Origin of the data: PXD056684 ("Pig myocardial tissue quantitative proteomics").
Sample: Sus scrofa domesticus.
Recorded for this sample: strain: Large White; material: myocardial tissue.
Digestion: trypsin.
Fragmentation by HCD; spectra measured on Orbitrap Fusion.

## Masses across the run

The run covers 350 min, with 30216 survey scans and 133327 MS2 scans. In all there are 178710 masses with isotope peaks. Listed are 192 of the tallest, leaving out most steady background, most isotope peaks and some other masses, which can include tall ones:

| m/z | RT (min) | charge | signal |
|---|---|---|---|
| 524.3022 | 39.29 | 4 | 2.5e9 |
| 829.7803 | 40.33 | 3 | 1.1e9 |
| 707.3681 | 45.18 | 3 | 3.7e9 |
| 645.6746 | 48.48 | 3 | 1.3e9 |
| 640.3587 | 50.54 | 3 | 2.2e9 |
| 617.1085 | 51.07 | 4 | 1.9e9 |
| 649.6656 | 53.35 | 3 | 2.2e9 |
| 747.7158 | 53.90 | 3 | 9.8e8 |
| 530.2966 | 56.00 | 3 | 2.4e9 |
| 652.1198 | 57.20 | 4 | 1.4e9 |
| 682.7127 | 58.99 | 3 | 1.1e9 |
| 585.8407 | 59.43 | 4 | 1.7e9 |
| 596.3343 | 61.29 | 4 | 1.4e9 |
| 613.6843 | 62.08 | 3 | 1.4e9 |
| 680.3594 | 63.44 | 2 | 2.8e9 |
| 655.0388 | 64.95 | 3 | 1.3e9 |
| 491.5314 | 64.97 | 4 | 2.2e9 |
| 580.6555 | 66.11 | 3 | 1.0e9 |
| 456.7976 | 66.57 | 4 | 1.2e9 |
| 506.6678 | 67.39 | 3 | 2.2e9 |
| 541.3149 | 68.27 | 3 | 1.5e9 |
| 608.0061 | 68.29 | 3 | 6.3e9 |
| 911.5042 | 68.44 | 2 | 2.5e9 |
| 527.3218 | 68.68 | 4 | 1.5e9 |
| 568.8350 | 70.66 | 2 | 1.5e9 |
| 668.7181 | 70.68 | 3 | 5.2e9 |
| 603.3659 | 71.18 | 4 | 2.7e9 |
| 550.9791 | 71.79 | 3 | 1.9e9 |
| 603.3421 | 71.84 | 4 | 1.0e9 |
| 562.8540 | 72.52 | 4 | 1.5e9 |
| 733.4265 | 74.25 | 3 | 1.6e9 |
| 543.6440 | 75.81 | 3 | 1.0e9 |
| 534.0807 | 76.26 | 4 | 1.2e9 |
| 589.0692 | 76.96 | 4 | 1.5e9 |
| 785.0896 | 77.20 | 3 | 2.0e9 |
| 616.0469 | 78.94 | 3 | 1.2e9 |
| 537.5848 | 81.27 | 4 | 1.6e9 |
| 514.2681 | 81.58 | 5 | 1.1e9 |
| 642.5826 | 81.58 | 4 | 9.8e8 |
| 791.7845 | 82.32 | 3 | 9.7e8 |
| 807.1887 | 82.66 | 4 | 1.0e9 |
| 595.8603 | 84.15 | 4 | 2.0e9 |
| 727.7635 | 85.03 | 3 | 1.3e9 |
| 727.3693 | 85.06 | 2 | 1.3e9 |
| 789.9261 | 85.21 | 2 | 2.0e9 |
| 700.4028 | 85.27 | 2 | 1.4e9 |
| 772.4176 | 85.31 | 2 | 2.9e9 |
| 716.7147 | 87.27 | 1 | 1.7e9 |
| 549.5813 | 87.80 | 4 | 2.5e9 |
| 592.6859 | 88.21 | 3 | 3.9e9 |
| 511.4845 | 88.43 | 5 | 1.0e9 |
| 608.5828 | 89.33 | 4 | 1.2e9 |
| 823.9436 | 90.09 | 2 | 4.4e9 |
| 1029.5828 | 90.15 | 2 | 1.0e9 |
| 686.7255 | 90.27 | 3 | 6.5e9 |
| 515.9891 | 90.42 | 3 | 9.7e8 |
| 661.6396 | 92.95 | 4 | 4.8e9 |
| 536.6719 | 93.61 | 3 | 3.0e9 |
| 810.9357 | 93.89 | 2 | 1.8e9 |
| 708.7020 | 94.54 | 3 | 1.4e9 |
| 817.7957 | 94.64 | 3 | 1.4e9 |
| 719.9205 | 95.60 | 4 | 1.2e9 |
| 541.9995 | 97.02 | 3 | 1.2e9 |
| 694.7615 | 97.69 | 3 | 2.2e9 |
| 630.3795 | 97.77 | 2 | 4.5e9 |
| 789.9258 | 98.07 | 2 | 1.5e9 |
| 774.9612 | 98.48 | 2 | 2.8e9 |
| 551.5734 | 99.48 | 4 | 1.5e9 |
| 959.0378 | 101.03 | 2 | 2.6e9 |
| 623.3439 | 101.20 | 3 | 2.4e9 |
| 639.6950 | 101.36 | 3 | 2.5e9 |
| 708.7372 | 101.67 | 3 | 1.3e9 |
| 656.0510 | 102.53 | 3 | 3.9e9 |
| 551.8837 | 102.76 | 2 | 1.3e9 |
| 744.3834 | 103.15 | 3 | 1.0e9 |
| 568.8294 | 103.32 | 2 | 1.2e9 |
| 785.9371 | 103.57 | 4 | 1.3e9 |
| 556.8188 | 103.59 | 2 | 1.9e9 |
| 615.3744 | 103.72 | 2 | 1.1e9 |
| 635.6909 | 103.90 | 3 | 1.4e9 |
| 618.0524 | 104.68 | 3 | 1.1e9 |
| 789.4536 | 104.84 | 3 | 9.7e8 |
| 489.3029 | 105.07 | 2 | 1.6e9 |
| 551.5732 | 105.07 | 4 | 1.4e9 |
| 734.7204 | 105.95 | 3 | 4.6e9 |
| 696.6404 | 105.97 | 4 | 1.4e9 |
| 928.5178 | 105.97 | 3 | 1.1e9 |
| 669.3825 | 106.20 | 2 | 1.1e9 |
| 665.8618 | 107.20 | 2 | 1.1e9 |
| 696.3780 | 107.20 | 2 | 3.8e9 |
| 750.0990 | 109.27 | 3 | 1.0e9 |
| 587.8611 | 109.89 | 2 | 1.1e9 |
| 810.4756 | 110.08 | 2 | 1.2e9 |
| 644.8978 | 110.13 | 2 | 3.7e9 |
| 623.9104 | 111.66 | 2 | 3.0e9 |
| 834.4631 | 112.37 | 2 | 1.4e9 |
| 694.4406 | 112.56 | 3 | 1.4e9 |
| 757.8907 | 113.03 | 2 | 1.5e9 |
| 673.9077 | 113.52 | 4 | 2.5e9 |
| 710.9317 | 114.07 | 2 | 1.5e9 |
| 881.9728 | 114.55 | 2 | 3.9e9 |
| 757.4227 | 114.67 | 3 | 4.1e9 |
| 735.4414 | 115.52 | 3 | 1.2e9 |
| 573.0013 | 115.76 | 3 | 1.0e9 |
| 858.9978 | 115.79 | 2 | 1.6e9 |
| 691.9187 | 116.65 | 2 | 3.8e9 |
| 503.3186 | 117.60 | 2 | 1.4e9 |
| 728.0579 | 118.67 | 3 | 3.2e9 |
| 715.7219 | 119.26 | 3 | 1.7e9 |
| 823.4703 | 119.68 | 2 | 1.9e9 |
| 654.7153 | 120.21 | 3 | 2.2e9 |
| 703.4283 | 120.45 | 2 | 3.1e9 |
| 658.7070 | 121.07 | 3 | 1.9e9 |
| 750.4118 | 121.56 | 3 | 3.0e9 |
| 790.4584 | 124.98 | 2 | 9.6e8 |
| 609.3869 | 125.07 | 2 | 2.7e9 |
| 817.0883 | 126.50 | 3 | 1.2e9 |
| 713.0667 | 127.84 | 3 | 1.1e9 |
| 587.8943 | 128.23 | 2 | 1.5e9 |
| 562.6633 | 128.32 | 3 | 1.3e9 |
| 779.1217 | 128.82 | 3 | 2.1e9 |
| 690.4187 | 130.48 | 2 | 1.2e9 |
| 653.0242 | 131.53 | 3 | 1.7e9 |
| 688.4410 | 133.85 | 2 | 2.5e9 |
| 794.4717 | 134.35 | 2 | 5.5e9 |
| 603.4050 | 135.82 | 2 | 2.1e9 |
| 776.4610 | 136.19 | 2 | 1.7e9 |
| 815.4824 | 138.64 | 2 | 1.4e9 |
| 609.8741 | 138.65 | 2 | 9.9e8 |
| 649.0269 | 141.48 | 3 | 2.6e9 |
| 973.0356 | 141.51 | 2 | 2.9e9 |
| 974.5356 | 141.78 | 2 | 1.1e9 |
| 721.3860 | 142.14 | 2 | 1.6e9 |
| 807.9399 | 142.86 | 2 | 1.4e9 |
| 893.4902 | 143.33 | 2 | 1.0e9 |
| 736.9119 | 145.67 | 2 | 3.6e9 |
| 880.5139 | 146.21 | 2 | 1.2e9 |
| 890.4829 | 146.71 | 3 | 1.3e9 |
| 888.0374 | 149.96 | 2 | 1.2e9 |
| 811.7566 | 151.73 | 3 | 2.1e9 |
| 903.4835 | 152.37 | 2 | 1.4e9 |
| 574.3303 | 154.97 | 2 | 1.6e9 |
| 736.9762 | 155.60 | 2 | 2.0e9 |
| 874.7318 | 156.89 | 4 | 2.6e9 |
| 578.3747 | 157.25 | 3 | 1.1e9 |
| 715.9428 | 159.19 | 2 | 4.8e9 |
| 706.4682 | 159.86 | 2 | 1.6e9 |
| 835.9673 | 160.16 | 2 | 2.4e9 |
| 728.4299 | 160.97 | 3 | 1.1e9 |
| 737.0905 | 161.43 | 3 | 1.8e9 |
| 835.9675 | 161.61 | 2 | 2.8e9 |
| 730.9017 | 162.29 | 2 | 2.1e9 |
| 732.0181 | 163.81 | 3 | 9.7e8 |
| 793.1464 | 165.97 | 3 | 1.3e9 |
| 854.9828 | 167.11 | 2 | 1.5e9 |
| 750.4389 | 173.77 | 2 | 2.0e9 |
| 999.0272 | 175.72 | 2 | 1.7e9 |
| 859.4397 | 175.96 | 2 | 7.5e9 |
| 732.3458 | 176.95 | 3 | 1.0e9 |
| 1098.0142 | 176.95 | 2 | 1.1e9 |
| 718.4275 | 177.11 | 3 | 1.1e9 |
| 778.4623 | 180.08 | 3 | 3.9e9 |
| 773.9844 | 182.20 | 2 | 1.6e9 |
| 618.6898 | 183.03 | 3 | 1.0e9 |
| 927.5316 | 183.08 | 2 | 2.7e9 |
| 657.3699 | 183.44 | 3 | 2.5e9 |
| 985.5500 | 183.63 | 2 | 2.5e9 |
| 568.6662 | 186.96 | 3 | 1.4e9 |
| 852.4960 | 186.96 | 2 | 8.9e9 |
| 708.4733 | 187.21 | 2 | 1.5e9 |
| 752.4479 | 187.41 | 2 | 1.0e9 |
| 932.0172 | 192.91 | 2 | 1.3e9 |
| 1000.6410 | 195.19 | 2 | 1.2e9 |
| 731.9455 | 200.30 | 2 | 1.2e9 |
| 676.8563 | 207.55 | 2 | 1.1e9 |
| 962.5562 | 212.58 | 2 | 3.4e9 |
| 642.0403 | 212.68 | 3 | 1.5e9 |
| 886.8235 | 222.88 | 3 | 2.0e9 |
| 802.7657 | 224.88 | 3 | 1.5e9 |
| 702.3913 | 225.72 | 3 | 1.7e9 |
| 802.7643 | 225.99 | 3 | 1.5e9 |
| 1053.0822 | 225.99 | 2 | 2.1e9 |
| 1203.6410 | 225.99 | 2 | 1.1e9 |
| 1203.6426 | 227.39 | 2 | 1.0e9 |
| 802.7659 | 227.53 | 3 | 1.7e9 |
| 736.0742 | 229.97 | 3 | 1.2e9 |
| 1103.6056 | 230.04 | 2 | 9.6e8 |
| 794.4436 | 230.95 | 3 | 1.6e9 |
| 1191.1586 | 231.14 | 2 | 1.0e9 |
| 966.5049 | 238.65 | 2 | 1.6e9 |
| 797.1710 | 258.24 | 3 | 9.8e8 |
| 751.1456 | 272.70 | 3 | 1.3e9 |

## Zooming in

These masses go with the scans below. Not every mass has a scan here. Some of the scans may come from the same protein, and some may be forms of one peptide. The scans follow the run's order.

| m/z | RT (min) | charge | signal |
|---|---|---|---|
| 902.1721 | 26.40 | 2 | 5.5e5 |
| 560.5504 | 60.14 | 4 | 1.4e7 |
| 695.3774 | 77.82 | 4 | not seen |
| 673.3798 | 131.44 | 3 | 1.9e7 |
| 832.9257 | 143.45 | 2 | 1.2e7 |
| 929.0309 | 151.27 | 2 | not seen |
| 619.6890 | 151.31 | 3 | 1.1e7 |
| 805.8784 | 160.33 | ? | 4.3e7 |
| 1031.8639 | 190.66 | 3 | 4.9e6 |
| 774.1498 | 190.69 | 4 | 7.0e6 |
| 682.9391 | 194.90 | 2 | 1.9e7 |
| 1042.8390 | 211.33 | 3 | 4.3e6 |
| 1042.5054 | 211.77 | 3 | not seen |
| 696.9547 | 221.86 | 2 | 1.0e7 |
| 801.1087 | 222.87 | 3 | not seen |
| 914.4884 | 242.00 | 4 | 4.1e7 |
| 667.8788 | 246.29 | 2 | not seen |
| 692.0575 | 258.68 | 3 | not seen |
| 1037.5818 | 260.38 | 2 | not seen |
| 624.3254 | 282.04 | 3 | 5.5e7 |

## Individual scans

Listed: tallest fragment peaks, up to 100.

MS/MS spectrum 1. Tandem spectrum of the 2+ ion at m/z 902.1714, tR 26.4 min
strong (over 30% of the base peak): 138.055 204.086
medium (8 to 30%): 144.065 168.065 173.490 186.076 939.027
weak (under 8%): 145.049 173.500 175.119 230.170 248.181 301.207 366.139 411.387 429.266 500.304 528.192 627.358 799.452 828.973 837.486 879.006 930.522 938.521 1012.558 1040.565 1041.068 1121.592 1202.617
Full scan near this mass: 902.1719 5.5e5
Proposed sequence: unknown

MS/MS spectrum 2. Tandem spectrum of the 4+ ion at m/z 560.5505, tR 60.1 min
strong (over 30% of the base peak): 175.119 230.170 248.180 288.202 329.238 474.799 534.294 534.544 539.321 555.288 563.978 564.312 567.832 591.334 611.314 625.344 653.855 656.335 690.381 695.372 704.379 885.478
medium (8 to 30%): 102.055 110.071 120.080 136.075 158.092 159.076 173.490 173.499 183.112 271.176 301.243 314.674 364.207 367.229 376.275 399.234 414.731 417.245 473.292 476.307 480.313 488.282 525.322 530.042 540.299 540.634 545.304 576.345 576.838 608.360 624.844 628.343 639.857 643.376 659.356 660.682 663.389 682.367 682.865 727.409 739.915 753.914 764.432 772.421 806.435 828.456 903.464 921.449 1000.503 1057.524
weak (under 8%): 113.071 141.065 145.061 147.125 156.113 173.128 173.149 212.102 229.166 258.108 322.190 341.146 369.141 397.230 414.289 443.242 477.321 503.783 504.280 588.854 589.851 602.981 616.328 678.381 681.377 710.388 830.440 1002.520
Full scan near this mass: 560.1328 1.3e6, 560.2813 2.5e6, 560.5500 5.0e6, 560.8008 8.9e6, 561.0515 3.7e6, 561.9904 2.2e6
Proposed sequence: (tmt)-VAEEGILPNSFYETTIAR
Conf.: outside chance
Annotated peaks:
| m/z | ion |
|---|---|
| 102.06 | imm E |
| 120.08 | imm F |
| 136.08 | imm Y |
| 158.09 | y(1)-NH3 |
| 175.12 | y(1) |
| 230.17 | tag ion |
| 301.24 | a(1) |
| 329.24 | b(1) |
| 690.38 | y(6) |
| 753.91 | y(13)-H2O^2 |
| 828.46 | b(6) |
| 1000.50 | y(8) |

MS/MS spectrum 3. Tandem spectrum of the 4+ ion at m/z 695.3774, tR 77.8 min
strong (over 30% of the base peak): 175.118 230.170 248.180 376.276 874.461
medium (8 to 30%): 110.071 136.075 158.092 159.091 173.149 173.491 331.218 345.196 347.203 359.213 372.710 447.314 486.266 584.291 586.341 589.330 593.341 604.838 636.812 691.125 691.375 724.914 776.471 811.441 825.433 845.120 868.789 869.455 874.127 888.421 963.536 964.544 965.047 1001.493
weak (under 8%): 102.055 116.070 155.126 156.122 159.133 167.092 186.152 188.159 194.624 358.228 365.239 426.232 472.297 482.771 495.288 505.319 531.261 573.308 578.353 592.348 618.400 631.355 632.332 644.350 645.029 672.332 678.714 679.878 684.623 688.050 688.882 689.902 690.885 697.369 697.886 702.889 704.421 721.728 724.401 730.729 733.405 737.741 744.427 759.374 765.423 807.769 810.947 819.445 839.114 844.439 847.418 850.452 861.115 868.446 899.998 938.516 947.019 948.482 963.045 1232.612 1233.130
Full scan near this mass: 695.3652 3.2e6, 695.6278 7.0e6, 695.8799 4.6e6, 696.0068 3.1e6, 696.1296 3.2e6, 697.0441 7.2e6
Proposed sequence: (tmt)-ELNWNDSK(tmt)K(tmt)EEELETAR
Conf.: secure
Annotated peaks:
| m/z | ion |
|---|---|
| 102.06 | imm E |
| 158.09 | y(1)-NH3 |
| 159.09 | imm W |
| 175.12 | y(1) |
| 230.17 | tag ion |
| 331.22 | a(1) |
| 347.20 | y(3) |
| 359.21 | b(1) |
| 472.30 | b(2) |
| 586.34 | b(3) |
| 589.33 | y(5) |
| 593.34 | y(11)^3 |
| 691.13 | precursor-NH3^4 |
| 691.38 | precursor-NH3^4 iso1 |
| 730.73 | b(12)^3 |
| 811.44 | b(14)^3 |
| 845.12 | b(15)^3 |
| 847.42 | y(7) |
| 868.45 | b(5)-H2O |
| 868.79 | b(16)^3 |
| 938.52 | y(12)-NH3^2 |
| 947.02 | y(12)^2 |
| 1001.49 | b(6) |

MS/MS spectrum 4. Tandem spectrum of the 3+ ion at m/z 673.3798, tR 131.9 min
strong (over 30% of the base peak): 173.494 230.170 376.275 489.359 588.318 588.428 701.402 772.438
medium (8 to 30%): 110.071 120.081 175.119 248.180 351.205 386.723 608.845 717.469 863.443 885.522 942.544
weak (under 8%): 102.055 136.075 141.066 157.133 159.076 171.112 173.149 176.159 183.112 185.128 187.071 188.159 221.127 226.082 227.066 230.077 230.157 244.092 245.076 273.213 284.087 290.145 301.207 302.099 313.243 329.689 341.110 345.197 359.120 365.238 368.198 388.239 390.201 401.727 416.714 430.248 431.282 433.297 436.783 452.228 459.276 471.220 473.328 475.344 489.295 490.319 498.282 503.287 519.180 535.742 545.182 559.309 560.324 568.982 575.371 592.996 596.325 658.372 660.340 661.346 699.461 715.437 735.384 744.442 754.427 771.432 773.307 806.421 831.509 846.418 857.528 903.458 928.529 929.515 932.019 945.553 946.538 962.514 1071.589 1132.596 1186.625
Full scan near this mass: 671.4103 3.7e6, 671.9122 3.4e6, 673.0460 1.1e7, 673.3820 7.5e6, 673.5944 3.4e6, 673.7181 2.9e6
Proposed sequence: no peptide assigned

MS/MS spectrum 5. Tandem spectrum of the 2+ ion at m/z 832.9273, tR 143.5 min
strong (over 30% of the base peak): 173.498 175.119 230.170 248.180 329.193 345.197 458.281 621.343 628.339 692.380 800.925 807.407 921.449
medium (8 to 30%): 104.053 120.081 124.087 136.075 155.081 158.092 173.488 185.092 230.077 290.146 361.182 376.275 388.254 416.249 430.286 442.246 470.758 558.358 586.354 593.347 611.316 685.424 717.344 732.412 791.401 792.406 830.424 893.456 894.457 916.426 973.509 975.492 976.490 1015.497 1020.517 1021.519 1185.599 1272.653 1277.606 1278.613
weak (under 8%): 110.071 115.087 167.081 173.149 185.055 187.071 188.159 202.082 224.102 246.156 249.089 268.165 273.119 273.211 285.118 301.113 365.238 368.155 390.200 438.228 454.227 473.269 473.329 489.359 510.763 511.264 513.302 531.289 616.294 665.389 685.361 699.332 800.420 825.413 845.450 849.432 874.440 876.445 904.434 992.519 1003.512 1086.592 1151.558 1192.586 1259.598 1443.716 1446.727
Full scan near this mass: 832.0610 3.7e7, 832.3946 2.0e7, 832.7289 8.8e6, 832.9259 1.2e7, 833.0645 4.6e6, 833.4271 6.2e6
Proposed sequence: no reliable match

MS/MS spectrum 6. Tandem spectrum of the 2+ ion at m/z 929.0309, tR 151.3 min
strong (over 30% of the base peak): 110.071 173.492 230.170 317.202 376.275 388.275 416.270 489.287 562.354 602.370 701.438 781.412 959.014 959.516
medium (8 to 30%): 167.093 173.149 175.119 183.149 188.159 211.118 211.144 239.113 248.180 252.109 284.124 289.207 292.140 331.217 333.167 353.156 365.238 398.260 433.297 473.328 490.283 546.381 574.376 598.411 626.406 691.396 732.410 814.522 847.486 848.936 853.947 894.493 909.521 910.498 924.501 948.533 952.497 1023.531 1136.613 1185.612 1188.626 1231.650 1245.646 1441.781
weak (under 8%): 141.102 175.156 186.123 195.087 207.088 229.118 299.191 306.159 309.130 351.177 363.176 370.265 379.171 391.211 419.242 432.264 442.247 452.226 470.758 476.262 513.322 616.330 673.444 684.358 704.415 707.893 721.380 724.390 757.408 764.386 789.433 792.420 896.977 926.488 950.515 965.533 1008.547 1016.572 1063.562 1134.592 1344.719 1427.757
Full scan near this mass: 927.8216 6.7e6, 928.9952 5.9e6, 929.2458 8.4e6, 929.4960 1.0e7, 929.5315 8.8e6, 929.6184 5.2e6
Proposed sequence: (tmt)-SVPLPADTGVEWK(tmt)
Conf.: secure
Annotated peaks:
| m/z | ion |
|---|---|
| 230.17 | tag ion |
| 284.12 | int PAD |
| 289.21 | a(1) |
| 317.20 | b(1) |
| 376.28 | y(1) |
| 388.28 | a(2) |
| 398.26 | b(2)-H2O |
| 416.27 | b(2) |
| 513.32 | b(3) |
| 562.35 | y(2) |
| 598.41 | a(4) |
| 616.33 | y(9)^2 |
| 626.41 | b(4) |
| 691.40 | y(3) |
| 847.49 | y(5) |
| 909.52 | b(7) |
| 948.53 | y(6) |
| 1063.56 | y(7) |
| 1134.59 | y(8) |
| 1231.65 | y(9) |
| 1441.78 | y(11) |

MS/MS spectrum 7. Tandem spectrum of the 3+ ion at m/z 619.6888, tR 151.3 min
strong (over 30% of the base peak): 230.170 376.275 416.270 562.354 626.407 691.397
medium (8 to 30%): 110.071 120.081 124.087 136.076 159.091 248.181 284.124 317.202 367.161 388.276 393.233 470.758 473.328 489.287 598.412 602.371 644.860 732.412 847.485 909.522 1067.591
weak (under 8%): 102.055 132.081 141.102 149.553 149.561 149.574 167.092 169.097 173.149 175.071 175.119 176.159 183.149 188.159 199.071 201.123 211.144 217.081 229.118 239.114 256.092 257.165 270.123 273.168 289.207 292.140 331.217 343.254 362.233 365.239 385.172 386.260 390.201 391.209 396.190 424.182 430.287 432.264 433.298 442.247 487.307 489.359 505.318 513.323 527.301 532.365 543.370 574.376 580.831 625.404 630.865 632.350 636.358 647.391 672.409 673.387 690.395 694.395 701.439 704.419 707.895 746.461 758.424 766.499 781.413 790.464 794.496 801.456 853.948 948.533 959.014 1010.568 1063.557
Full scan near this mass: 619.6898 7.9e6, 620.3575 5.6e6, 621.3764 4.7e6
The same neutral mass as scan 6, in a different charge state and at about the same time. The peaks in common include scan 6's b(4), b(7), y(1), y(2), y(3), y(5), y(6) and y(7).
Proposed sequence: (tmt)-SVPLPADTGVEWK(tmt)
Conf.: secure
Annotated peaks:
| m/z | ion |
|---|---|
| 102.06 | imm E |
| 141.10 | int PA-CO |
| 159.09 | imm W |
| 169.10 | int PA |
| 183.15 | int PL-CO |
| 199.07 | int DT-H2O |
| 201.12 | int VE-CO |
| 211.14 | int PL |
| 217.08 | int DT |
| 229.12 | int VE |
| 230.17 | tag ion |
| 273.17 | y(2)-NH3^2 |
| 284.12 | int PAD |
| 289.21 | a(1) |
| 317.20 | b(1) |
| 376.28 | y(1) |
| 385.17 | int PADT |
| 388.28 | a(2) |
| 416.27 | b(2) |
| 513.32 | b(3) |
| 562.35 | y(2) |
| 598.41 | a(4) |
| 626.41 | b(4) |
| 673.39 | y(3)-H2O |
| 691.40 | y(3) |
| 766.50 | a(6) |
| 790.46 | y(4) |
| 794.50 | b(6) |
| 847.49 | y(5) |
| 909.52 | b(7) |
| 948.53 | y(6) |
| 1010.57 | b(8) |
| 1063.56 | y(7) |
| 1067.59 | b(9) |

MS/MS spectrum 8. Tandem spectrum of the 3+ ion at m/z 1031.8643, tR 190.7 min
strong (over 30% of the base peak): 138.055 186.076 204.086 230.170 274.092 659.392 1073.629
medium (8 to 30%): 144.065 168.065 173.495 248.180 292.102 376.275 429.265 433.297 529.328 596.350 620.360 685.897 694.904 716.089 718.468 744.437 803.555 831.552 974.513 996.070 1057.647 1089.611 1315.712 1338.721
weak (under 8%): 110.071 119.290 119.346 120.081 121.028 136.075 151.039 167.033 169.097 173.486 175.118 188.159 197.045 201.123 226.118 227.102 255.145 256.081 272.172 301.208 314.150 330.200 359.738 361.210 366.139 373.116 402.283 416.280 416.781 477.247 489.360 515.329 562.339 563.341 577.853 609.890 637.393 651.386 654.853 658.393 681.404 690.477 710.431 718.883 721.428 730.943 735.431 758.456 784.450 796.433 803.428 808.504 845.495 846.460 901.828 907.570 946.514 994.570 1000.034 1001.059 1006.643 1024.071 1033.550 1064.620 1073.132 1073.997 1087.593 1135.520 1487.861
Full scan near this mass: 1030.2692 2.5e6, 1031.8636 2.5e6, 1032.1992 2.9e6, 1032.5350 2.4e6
Proposed sequence: (tmt)-MK(tmt)IPEPFS(O-HexNAc1Hex1NeuAc2)VPEGK(tmt)
Conf.: probable
Annotated peaks:
| m/z | ion |
|---|---|
| 120.08 | imm F |
| 138.06 | HexNAc fragment oxonium |
| 144.07 | HexNAc fragment oxonium |
| 168.07 | HexNAc-2H2O oxonium |
| 186.08 | HexNAc-H2O oxonium |
| 204.09 | HexNAc oxonium |
| 227.10 | int PE |
| 230.17 | tag ion |
| 274.09 | NeuAc-H2O oxonium |
| 292.10 | NeuAc oxonium |
| 330.20 | y(4)^2 |
| 359.74 | b(2)^2 |
| 361.21 | b(1) |
| 366.14 | HexHexNAc oxonium |
| 376.28 | y(1) |
| 416.28 | b(3)^2 |
| 433.30 | y(2) |
| 529.33 | b(5)^2 |
| 562.34 | y(3) |
| 577.85 | b(6)^2 |
| 651.39 | b(7)^2 |
| 659.39 | y(4) |
| 685.90 | b(8)-H2O^2 |
| 690.48 | a(2) |
| 694.90 | b(8)^2 |
| 716.09 | Y0^3 |
| 718.47 | b(2) |
| 735.43 | b(9)-H2O^2 |
| 744.44 | b(9)^2 |
| 758.46 | y(5) |
| 784.45 | b(10)-NH3^2 |
| 803.56 | a(3) |
| 831.55 | b(3) |
| 845.50 | y(6) |
| 1057.65 | b(5) |
| 1073.63 | Y0^2 |
| 1089.61 | y(8) |
| 1315.71 | y(10) |
| 1487.86 | b(9) |

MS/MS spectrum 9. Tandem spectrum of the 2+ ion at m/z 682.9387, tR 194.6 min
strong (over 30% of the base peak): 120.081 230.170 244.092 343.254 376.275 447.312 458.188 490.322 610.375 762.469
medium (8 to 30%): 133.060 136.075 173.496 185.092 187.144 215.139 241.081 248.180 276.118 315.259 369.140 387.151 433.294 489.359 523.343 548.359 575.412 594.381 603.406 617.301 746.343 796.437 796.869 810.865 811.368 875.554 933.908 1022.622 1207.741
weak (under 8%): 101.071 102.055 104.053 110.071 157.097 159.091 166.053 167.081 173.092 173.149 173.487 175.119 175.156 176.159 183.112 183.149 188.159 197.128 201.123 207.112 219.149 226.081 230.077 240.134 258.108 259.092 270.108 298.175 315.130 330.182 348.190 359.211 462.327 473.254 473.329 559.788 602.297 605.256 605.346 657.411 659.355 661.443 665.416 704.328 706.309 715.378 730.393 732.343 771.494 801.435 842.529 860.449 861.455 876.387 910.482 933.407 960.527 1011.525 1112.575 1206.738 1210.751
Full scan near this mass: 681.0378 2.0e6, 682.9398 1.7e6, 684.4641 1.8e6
Proposed sequence: (tmt)-LFLPAAFK(tmt)
Conf.: secure
Annotated peaks:
| m/z | ion |
|---|---|
| 120.08 | imm F |
| 230.17 | tag ion |
| 240.13 | int PAA |
| 315.26 | a(1) |
| 343.25 | b(1) |
| 376.28 | y(1) |
| 462.33 | a(2) |
| 490.32 | b(2) |
| 523.34 | y(2) |
| 575.41 | a(3) |
| 594.38 | y(3) |
| 603.41 | b(3) |
| 665.42 | y(4) |
| 762.47 | y(5) |
| 771.49 | b(5) |
| 842.53 | b(6) |
| 875.55 | y(6) |
| 1022.62 | y(7) |

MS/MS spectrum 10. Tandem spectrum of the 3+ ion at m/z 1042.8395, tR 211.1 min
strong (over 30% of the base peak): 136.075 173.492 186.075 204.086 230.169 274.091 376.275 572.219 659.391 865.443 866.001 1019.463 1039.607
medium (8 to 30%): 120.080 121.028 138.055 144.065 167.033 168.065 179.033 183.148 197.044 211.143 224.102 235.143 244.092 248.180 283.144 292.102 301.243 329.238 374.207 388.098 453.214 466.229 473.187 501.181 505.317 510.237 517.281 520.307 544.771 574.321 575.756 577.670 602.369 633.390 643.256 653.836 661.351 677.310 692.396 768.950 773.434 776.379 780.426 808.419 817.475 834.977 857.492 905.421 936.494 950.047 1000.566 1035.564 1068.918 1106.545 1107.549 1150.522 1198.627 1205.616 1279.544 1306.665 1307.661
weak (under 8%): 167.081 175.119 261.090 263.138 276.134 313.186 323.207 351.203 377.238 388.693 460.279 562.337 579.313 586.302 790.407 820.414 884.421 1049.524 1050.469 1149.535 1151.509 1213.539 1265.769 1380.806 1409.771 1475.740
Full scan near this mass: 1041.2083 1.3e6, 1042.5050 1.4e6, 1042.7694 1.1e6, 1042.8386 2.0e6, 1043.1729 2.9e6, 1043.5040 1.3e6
Proposed sequence: (tmt)-TADC(cam)VENMEYFQPIYVYNPGEK(tmt) picked at isotope +1
Conf.: secure
Annotated peaks:
| m/z | ion |
|---|---|
| 120.08 | imm F |
| 136.08 | imm Y |
| 230.17 | tag ion |
| 374.21 | int PIY |
| 376.28 | y(1) |
| 505.32 | y(2) |
| 517.28 | b(3) |
| 562.34 | y(3) |
| 659.39 | y(4) |
| 677.31 | b(4) |
| 773.43 | y(5) |
| 776.38 | b(5) |
| 905.42 | b(6) |
| 936.49 | y(6) |
| 1019.46 | b(7) |
| 1035.56 | y(7) |
| 1198.63 | y(8) |
| 1279.54 | b(9) |

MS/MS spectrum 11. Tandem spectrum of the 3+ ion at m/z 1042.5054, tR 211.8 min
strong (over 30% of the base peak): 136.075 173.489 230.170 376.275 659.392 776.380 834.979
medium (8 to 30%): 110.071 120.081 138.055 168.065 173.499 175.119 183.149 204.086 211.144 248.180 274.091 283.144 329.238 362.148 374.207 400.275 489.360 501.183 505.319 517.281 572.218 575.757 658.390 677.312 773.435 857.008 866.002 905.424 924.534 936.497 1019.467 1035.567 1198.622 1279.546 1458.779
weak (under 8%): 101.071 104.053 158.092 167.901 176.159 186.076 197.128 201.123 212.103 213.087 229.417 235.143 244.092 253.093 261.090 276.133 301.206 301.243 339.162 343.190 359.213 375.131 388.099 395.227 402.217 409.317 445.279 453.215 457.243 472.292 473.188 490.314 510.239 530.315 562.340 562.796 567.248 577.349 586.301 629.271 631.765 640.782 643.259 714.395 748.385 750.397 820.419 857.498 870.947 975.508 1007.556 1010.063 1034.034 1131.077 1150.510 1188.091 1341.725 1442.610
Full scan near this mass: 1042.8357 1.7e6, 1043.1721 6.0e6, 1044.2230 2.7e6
Proposed sequence: (tmt)-TADC(cam)VENMEYFQPIYVYNPGEK(tmt)
Conf.: secure
Annotated peaks:
| m/z | ion |
|---|---|
| 101.07 | imm Q |
| 104.05 | imm M |
| 120.08 | imm F |
| 136.08 | imm Y |
| 230.17 | tag ion |
| 374.21 | int PIY |
| 375.13 | int DC(cam)V |
| 376.28 | y(1) |
| 505.32 | y(2) |
| 517.28 | b(3) |
| 562.34 | y(3) |
| 659.39 | y(4) |
| 677.31 | b(4) |
| 748.39 | a(5) |
| 773.44 | y(5) |
| 776.38 | b(5) |
| 905.42 | b(6) |
| 936.50 | y(6) |
| 1019.47 | b(7) |
| 1035.57 | y(7) |
| 1150.51 | b(8) |
| 1198.62 | y(8) |
| 1279.55 | b(9) |
| 1442.61 | b(10) |

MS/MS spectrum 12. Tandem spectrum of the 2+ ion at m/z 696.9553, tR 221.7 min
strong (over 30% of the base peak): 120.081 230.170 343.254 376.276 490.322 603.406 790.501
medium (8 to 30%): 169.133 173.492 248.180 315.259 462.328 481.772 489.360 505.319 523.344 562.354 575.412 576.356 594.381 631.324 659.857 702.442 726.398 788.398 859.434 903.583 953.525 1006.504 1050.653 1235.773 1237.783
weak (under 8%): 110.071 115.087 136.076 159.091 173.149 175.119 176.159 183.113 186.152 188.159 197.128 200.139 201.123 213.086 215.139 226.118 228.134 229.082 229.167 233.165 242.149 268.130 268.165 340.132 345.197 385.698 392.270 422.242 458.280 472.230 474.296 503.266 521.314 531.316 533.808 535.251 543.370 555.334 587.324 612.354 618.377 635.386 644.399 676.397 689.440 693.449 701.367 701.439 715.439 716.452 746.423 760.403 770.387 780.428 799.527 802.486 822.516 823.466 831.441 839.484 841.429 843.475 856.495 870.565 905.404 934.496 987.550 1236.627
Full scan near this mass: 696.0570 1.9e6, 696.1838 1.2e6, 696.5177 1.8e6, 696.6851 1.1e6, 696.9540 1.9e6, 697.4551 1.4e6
Proposed sequence: (tmt)-LFLPVAFK(tmt)
Conf.: secure
Annotated peaks:
| m/z | ion |
|---|---|
| 120.08 | imm F |
| 169.13 | int PV-CO |
| 197.13 | int PV |
| 230.17 | tag ion |
| 268.17 | int PVA |
| 315.26 | a(1) |
| 343.25 | b(1) |
| 376.28 | y(1) |
| 462.33 | a(2) |
| 490.32 | b(2) |
| 523.34 | y(2) |
| 575.41 | a(3) |
| 594.38 | y(3) |
| 603.41 | b(3) |
| 693.45 | y(4) |
| 790.50 | y(5) |
| 799.53 | b(5) |
| 870.57 | b(6) |
| 903.58 | y(6) |
| 1050.65 | y(7) |

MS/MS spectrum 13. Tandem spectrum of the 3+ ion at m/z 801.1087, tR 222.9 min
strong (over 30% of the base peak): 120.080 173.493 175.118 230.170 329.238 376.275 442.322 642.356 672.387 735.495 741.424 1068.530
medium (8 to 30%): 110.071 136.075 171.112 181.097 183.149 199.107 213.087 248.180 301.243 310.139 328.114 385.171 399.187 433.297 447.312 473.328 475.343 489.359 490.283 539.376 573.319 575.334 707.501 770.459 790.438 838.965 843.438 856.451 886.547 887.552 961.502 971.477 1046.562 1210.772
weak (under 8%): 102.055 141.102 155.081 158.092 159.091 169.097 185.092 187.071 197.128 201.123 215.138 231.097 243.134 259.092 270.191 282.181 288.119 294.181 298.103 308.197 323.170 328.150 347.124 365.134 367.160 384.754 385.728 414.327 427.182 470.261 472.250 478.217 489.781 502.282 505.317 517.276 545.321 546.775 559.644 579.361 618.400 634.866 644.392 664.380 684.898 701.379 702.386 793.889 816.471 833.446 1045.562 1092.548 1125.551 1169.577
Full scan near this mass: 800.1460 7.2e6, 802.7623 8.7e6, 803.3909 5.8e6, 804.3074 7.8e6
Proposed sequence: (tmt)-VLPPVPTEGLTPDDVPALADR
Conf.: secure
Annotated peaks:
| m/z | ion |
|---|---|
| 102.06 | imm E |
| 158.09 | y(1)-NH3 |
| 175.12 | y(1) |
| 181.10 | y(3)^2 |
| 230.17 | tag ion |
| 282.18 | int PAL |
| 288.12 | int TEG |
| 294.18 | int PPV |
| 301.24 | a(1) |
| 308.20 | int LPP |
| 310.14 | int PTE-H2O |
| 328.11 | int PDD |
| 328.15 | int PTE |
| 329.24 | b(1) |
| 385.17 | int PTEG |
| 414.33 | a(2) |
| 427.18 | int PDDV |
| 442.32 | b(2) |
| 539.38 | b(3) |
| 642.36 | y(6) |
| 707.50 | a(5) |
| 735.50 | b(5) |
| 741.42 | y(7) |
| 856.45 | y(8) |
| 971.48 | y(9) |
| 1068.53 | y(10) |
| 1169.58 | y(11) |

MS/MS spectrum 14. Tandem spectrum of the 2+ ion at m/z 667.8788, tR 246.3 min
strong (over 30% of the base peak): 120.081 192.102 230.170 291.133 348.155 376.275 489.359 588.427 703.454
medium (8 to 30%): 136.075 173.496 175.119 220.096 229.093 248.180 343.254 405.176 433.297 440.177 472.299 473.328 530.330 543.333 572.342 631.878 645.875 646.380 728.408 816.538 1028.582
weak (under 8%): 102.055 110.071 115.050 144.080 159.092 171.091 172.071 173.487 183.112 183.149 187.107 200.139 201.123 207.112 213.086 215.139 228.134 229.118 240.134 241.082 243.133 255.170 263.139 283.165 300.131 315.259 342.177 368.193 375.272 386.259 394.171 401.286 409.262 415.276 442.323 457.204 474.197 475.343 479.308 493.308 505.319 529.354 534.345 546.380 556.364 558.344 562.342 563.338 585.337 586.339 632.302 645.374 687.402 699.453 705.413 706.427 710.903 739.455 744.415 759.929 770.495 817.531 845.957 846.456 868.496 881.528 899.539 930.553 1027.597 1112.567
Proposed sequence: unassigned

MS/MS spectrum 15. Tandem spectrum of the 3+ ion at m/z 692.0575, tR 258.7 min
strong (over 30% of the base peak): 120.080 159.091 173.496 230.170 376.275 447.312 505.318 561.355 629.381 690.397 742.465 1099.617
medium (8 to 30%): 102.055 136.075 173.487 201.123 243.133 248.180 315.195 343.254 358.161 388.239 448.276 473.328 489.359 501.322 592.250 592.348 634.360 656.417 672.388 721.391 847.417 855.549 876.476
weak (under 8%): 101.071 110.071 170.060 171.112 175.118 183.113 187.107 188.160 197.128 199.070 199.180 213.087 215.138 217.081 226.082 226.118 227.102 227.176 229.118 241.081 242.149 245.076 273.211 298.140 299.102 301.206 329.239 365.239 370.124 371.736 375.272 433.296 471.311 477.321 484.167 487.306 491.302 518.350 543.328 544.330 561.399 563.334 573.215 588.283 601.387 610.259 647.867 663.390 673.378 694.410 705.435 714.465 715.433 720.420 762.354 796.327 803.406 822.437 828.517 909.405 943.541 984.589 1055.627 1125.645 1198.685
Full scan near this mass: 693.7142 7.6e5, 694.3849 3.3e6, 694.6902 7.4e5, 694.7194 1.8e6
Proposed sequence: (tmt)-ASLQLLEDVWENAK(tmt)
Conf.: secure
Annotated peaks:
| m/z | ion |
|---|---|
| 101.07 | imm Q |
| 102.06 | imm E |
| 159.09 | imm W |
| 183.11 | int SL-H2O |
| 199.18 | int LL-CO |
| 201.12 | int SL |
| 215.14 | int LE-CO |
| 217.08 | int ED-CO |
| 227.18 | int LL |
| 230.17 | tag ion |
| 242.15 | int LQ |
| 243.13 | int LE |
| 245.08 | int ED |
| 273.21 | a(1) |
| 301.21 | b(1) |
| 358.16 | int LED |
| 376.28 | y(1) |
| 388.24 | b(2) |
| 447.31 | y(2) |
| 473.33 | a(3) |
| 501.32 | b(3) |
| 544.33 | y(3)-NH3 |
| 561.36 | y(3) |
| 601.39 | a(4) |
| 629.38 | b(4) |
| 672.39 | y(4)-H2O |
| 690.40 | y(4) |
| 714.47 | a(5) |
| 742.47 | b(5) |
| 855.55 | b(6) |
| 876.48 | y(5) |
| 984.59 | b(7) |
| 1099.62 | b(8) |
| 1198.69 | b(9) |

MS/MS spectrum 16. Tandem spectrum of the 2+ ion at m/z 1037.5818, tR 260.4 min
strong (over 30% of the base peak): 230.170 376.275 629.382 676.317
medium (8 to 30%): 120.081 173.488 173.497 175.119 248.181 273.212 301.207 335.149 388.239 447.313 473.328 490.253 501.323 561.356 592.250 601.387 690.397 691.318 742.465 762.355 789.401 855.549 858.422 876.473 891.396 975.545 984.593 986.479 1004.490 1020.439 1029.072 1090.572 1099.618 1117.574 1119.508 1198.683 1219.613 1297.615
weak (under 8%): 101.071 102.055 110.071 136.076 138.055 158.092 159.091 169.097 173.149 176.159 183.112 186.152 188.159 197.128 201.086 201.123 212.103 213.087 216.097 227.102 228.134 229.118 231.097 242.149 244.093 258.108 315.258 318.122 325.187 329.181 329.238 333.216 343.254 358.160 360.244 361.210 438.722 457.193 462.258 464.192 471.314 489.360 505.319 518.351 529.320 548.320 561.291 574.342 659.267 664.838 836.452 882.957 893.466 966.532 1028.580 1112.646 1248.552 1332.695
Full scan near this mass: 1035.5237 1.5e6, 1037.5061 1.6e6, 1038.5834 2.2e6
Same neutral mass as scan 15, at another charge, but 2 min later. Recurring here: scan 15's b(7), b(8), b(9), y(1), y(2), y(3), y(4) and y(5).
Proposed sequence: (tmt)-ASLQLLEDVWENAK(tmt)
Conf.: secure
Annotated peaks:
| m/z | ion |
|---|---|
| 101.07 | imm Q |
| 102.06 | imm E |
| 159.09 | imm W |
| 230.17 | tag ion |
| 273.21 | a(1) |
| 301.21 | b(1) |
| 329.18 | int SLQ |
| 358.16 | int LED |
| 360.24 | a(2) |
| 376.28 | y(1) |
| 388.24 | b(2) |
| 447.31 | y(2) |
| 473.33 | a(3) |
| 501.32 | b(3) |
| 561.36 | y(3) |
| 601.39 | a(4) |
| 629.38 | b(4) |
| 690.40 | y(4) |
| 742.47 | b(5) |
| 855.55 | b(6) |
| 876.47 | y(5) |
| 975.55 | y(6) |
| 984.59 | b(7) |
| 1028.58 | precursor-H2O^2 |
| 1029.07 | precursor-NH3^2 |
| 1090.57 | y(7) |
| 1099.62 | b(8) |
| 1198.68 | b(9) |
| 1219.61 | y(8) |
| 1332.70 | y(9) |

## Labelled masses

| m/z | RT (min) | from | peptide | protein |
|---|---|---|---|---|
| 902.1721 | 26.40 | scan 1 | unknown | - |
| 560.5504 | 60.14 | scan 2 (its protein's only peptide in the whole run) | (tmt)-VAEEGILPNSFYETTIAR (only a guess) | Reverse transcriptase domain-containing protein (A0A4X1W142), if the peptide is right (rests on one peptide) |
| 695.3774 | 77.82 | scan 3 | (tmt)-ELNWNDSK(tmt)K(tmt)EEELETAR | GPD2 |
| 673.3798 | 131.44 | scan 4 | unknown | - |
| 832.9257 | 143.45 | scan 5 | unknown | - |
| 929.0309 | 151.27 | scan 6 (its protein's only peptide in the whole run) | (tmt)-SVPLPADTGVEWK(tmt) | STBD1 (rests on one peptide) |
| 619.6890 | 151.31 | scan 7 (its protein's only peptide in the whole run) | (tmt)-SVPLPADTGVEWK(tmt) | STBD1 (rests on one peptide) |
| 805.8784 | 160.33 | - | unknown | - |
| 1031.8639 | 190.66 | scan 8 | (tmt)-MK(tmt)IPEPFS(O-HexNAc1Hex1NeuAc2)VPEGK(tmt) | ART3 |
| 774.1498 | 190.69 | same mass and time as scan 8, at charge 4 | (tmt)-MK(tmt)IPEPFS(O-HexNAc1Hex1NeuAc2)VPEGK(tmt) | ART3 |
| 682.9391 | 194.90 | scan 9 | (tmt)-LFLPAAFK(tmt) | ART3 |
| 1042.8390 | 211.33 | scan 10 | (tmt)-TADC(cam)VENMEYFQPIYVYNPGEK(tmt) picked at isotope +1 | ART3 |
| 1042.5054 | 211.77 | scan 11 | (tmt)-TADC(cam)VENMEYFQPIYVYNPGEK(tmt) | ART3 |
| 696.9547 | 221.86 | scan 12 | (tmt)-LFLPVAFK(tmt) | a variant or close relative of ART3 |
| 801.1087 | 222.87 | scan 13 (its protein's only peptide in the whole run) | (tmt)-VLPPVPTEGLTPDDVPALADR | 1-acyl-sn-glycerol-3-phosphate acyltransferase (A0A4X1V8W3) (rests on one peptide) |
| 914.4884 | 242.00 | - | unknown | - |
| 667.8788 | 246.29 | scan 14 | unknown | - |
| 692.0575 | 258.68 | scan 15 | (tmt)-ASLQLLEDVWENAK(tmt) | ART3 |
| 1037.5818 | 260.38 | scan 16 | (tmt)-ASLQLLEDVWENAK(tmt) | ART3 |
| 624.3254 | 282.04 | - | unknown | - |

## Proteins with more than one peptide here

- Scans 8, 9, 10, 11, 12, 15 and 16: 5 peptides of NAD(P)(+)--arginine ADP-ribosyltransferase (ART3, A0A4X1SYL8) or of its close relatives.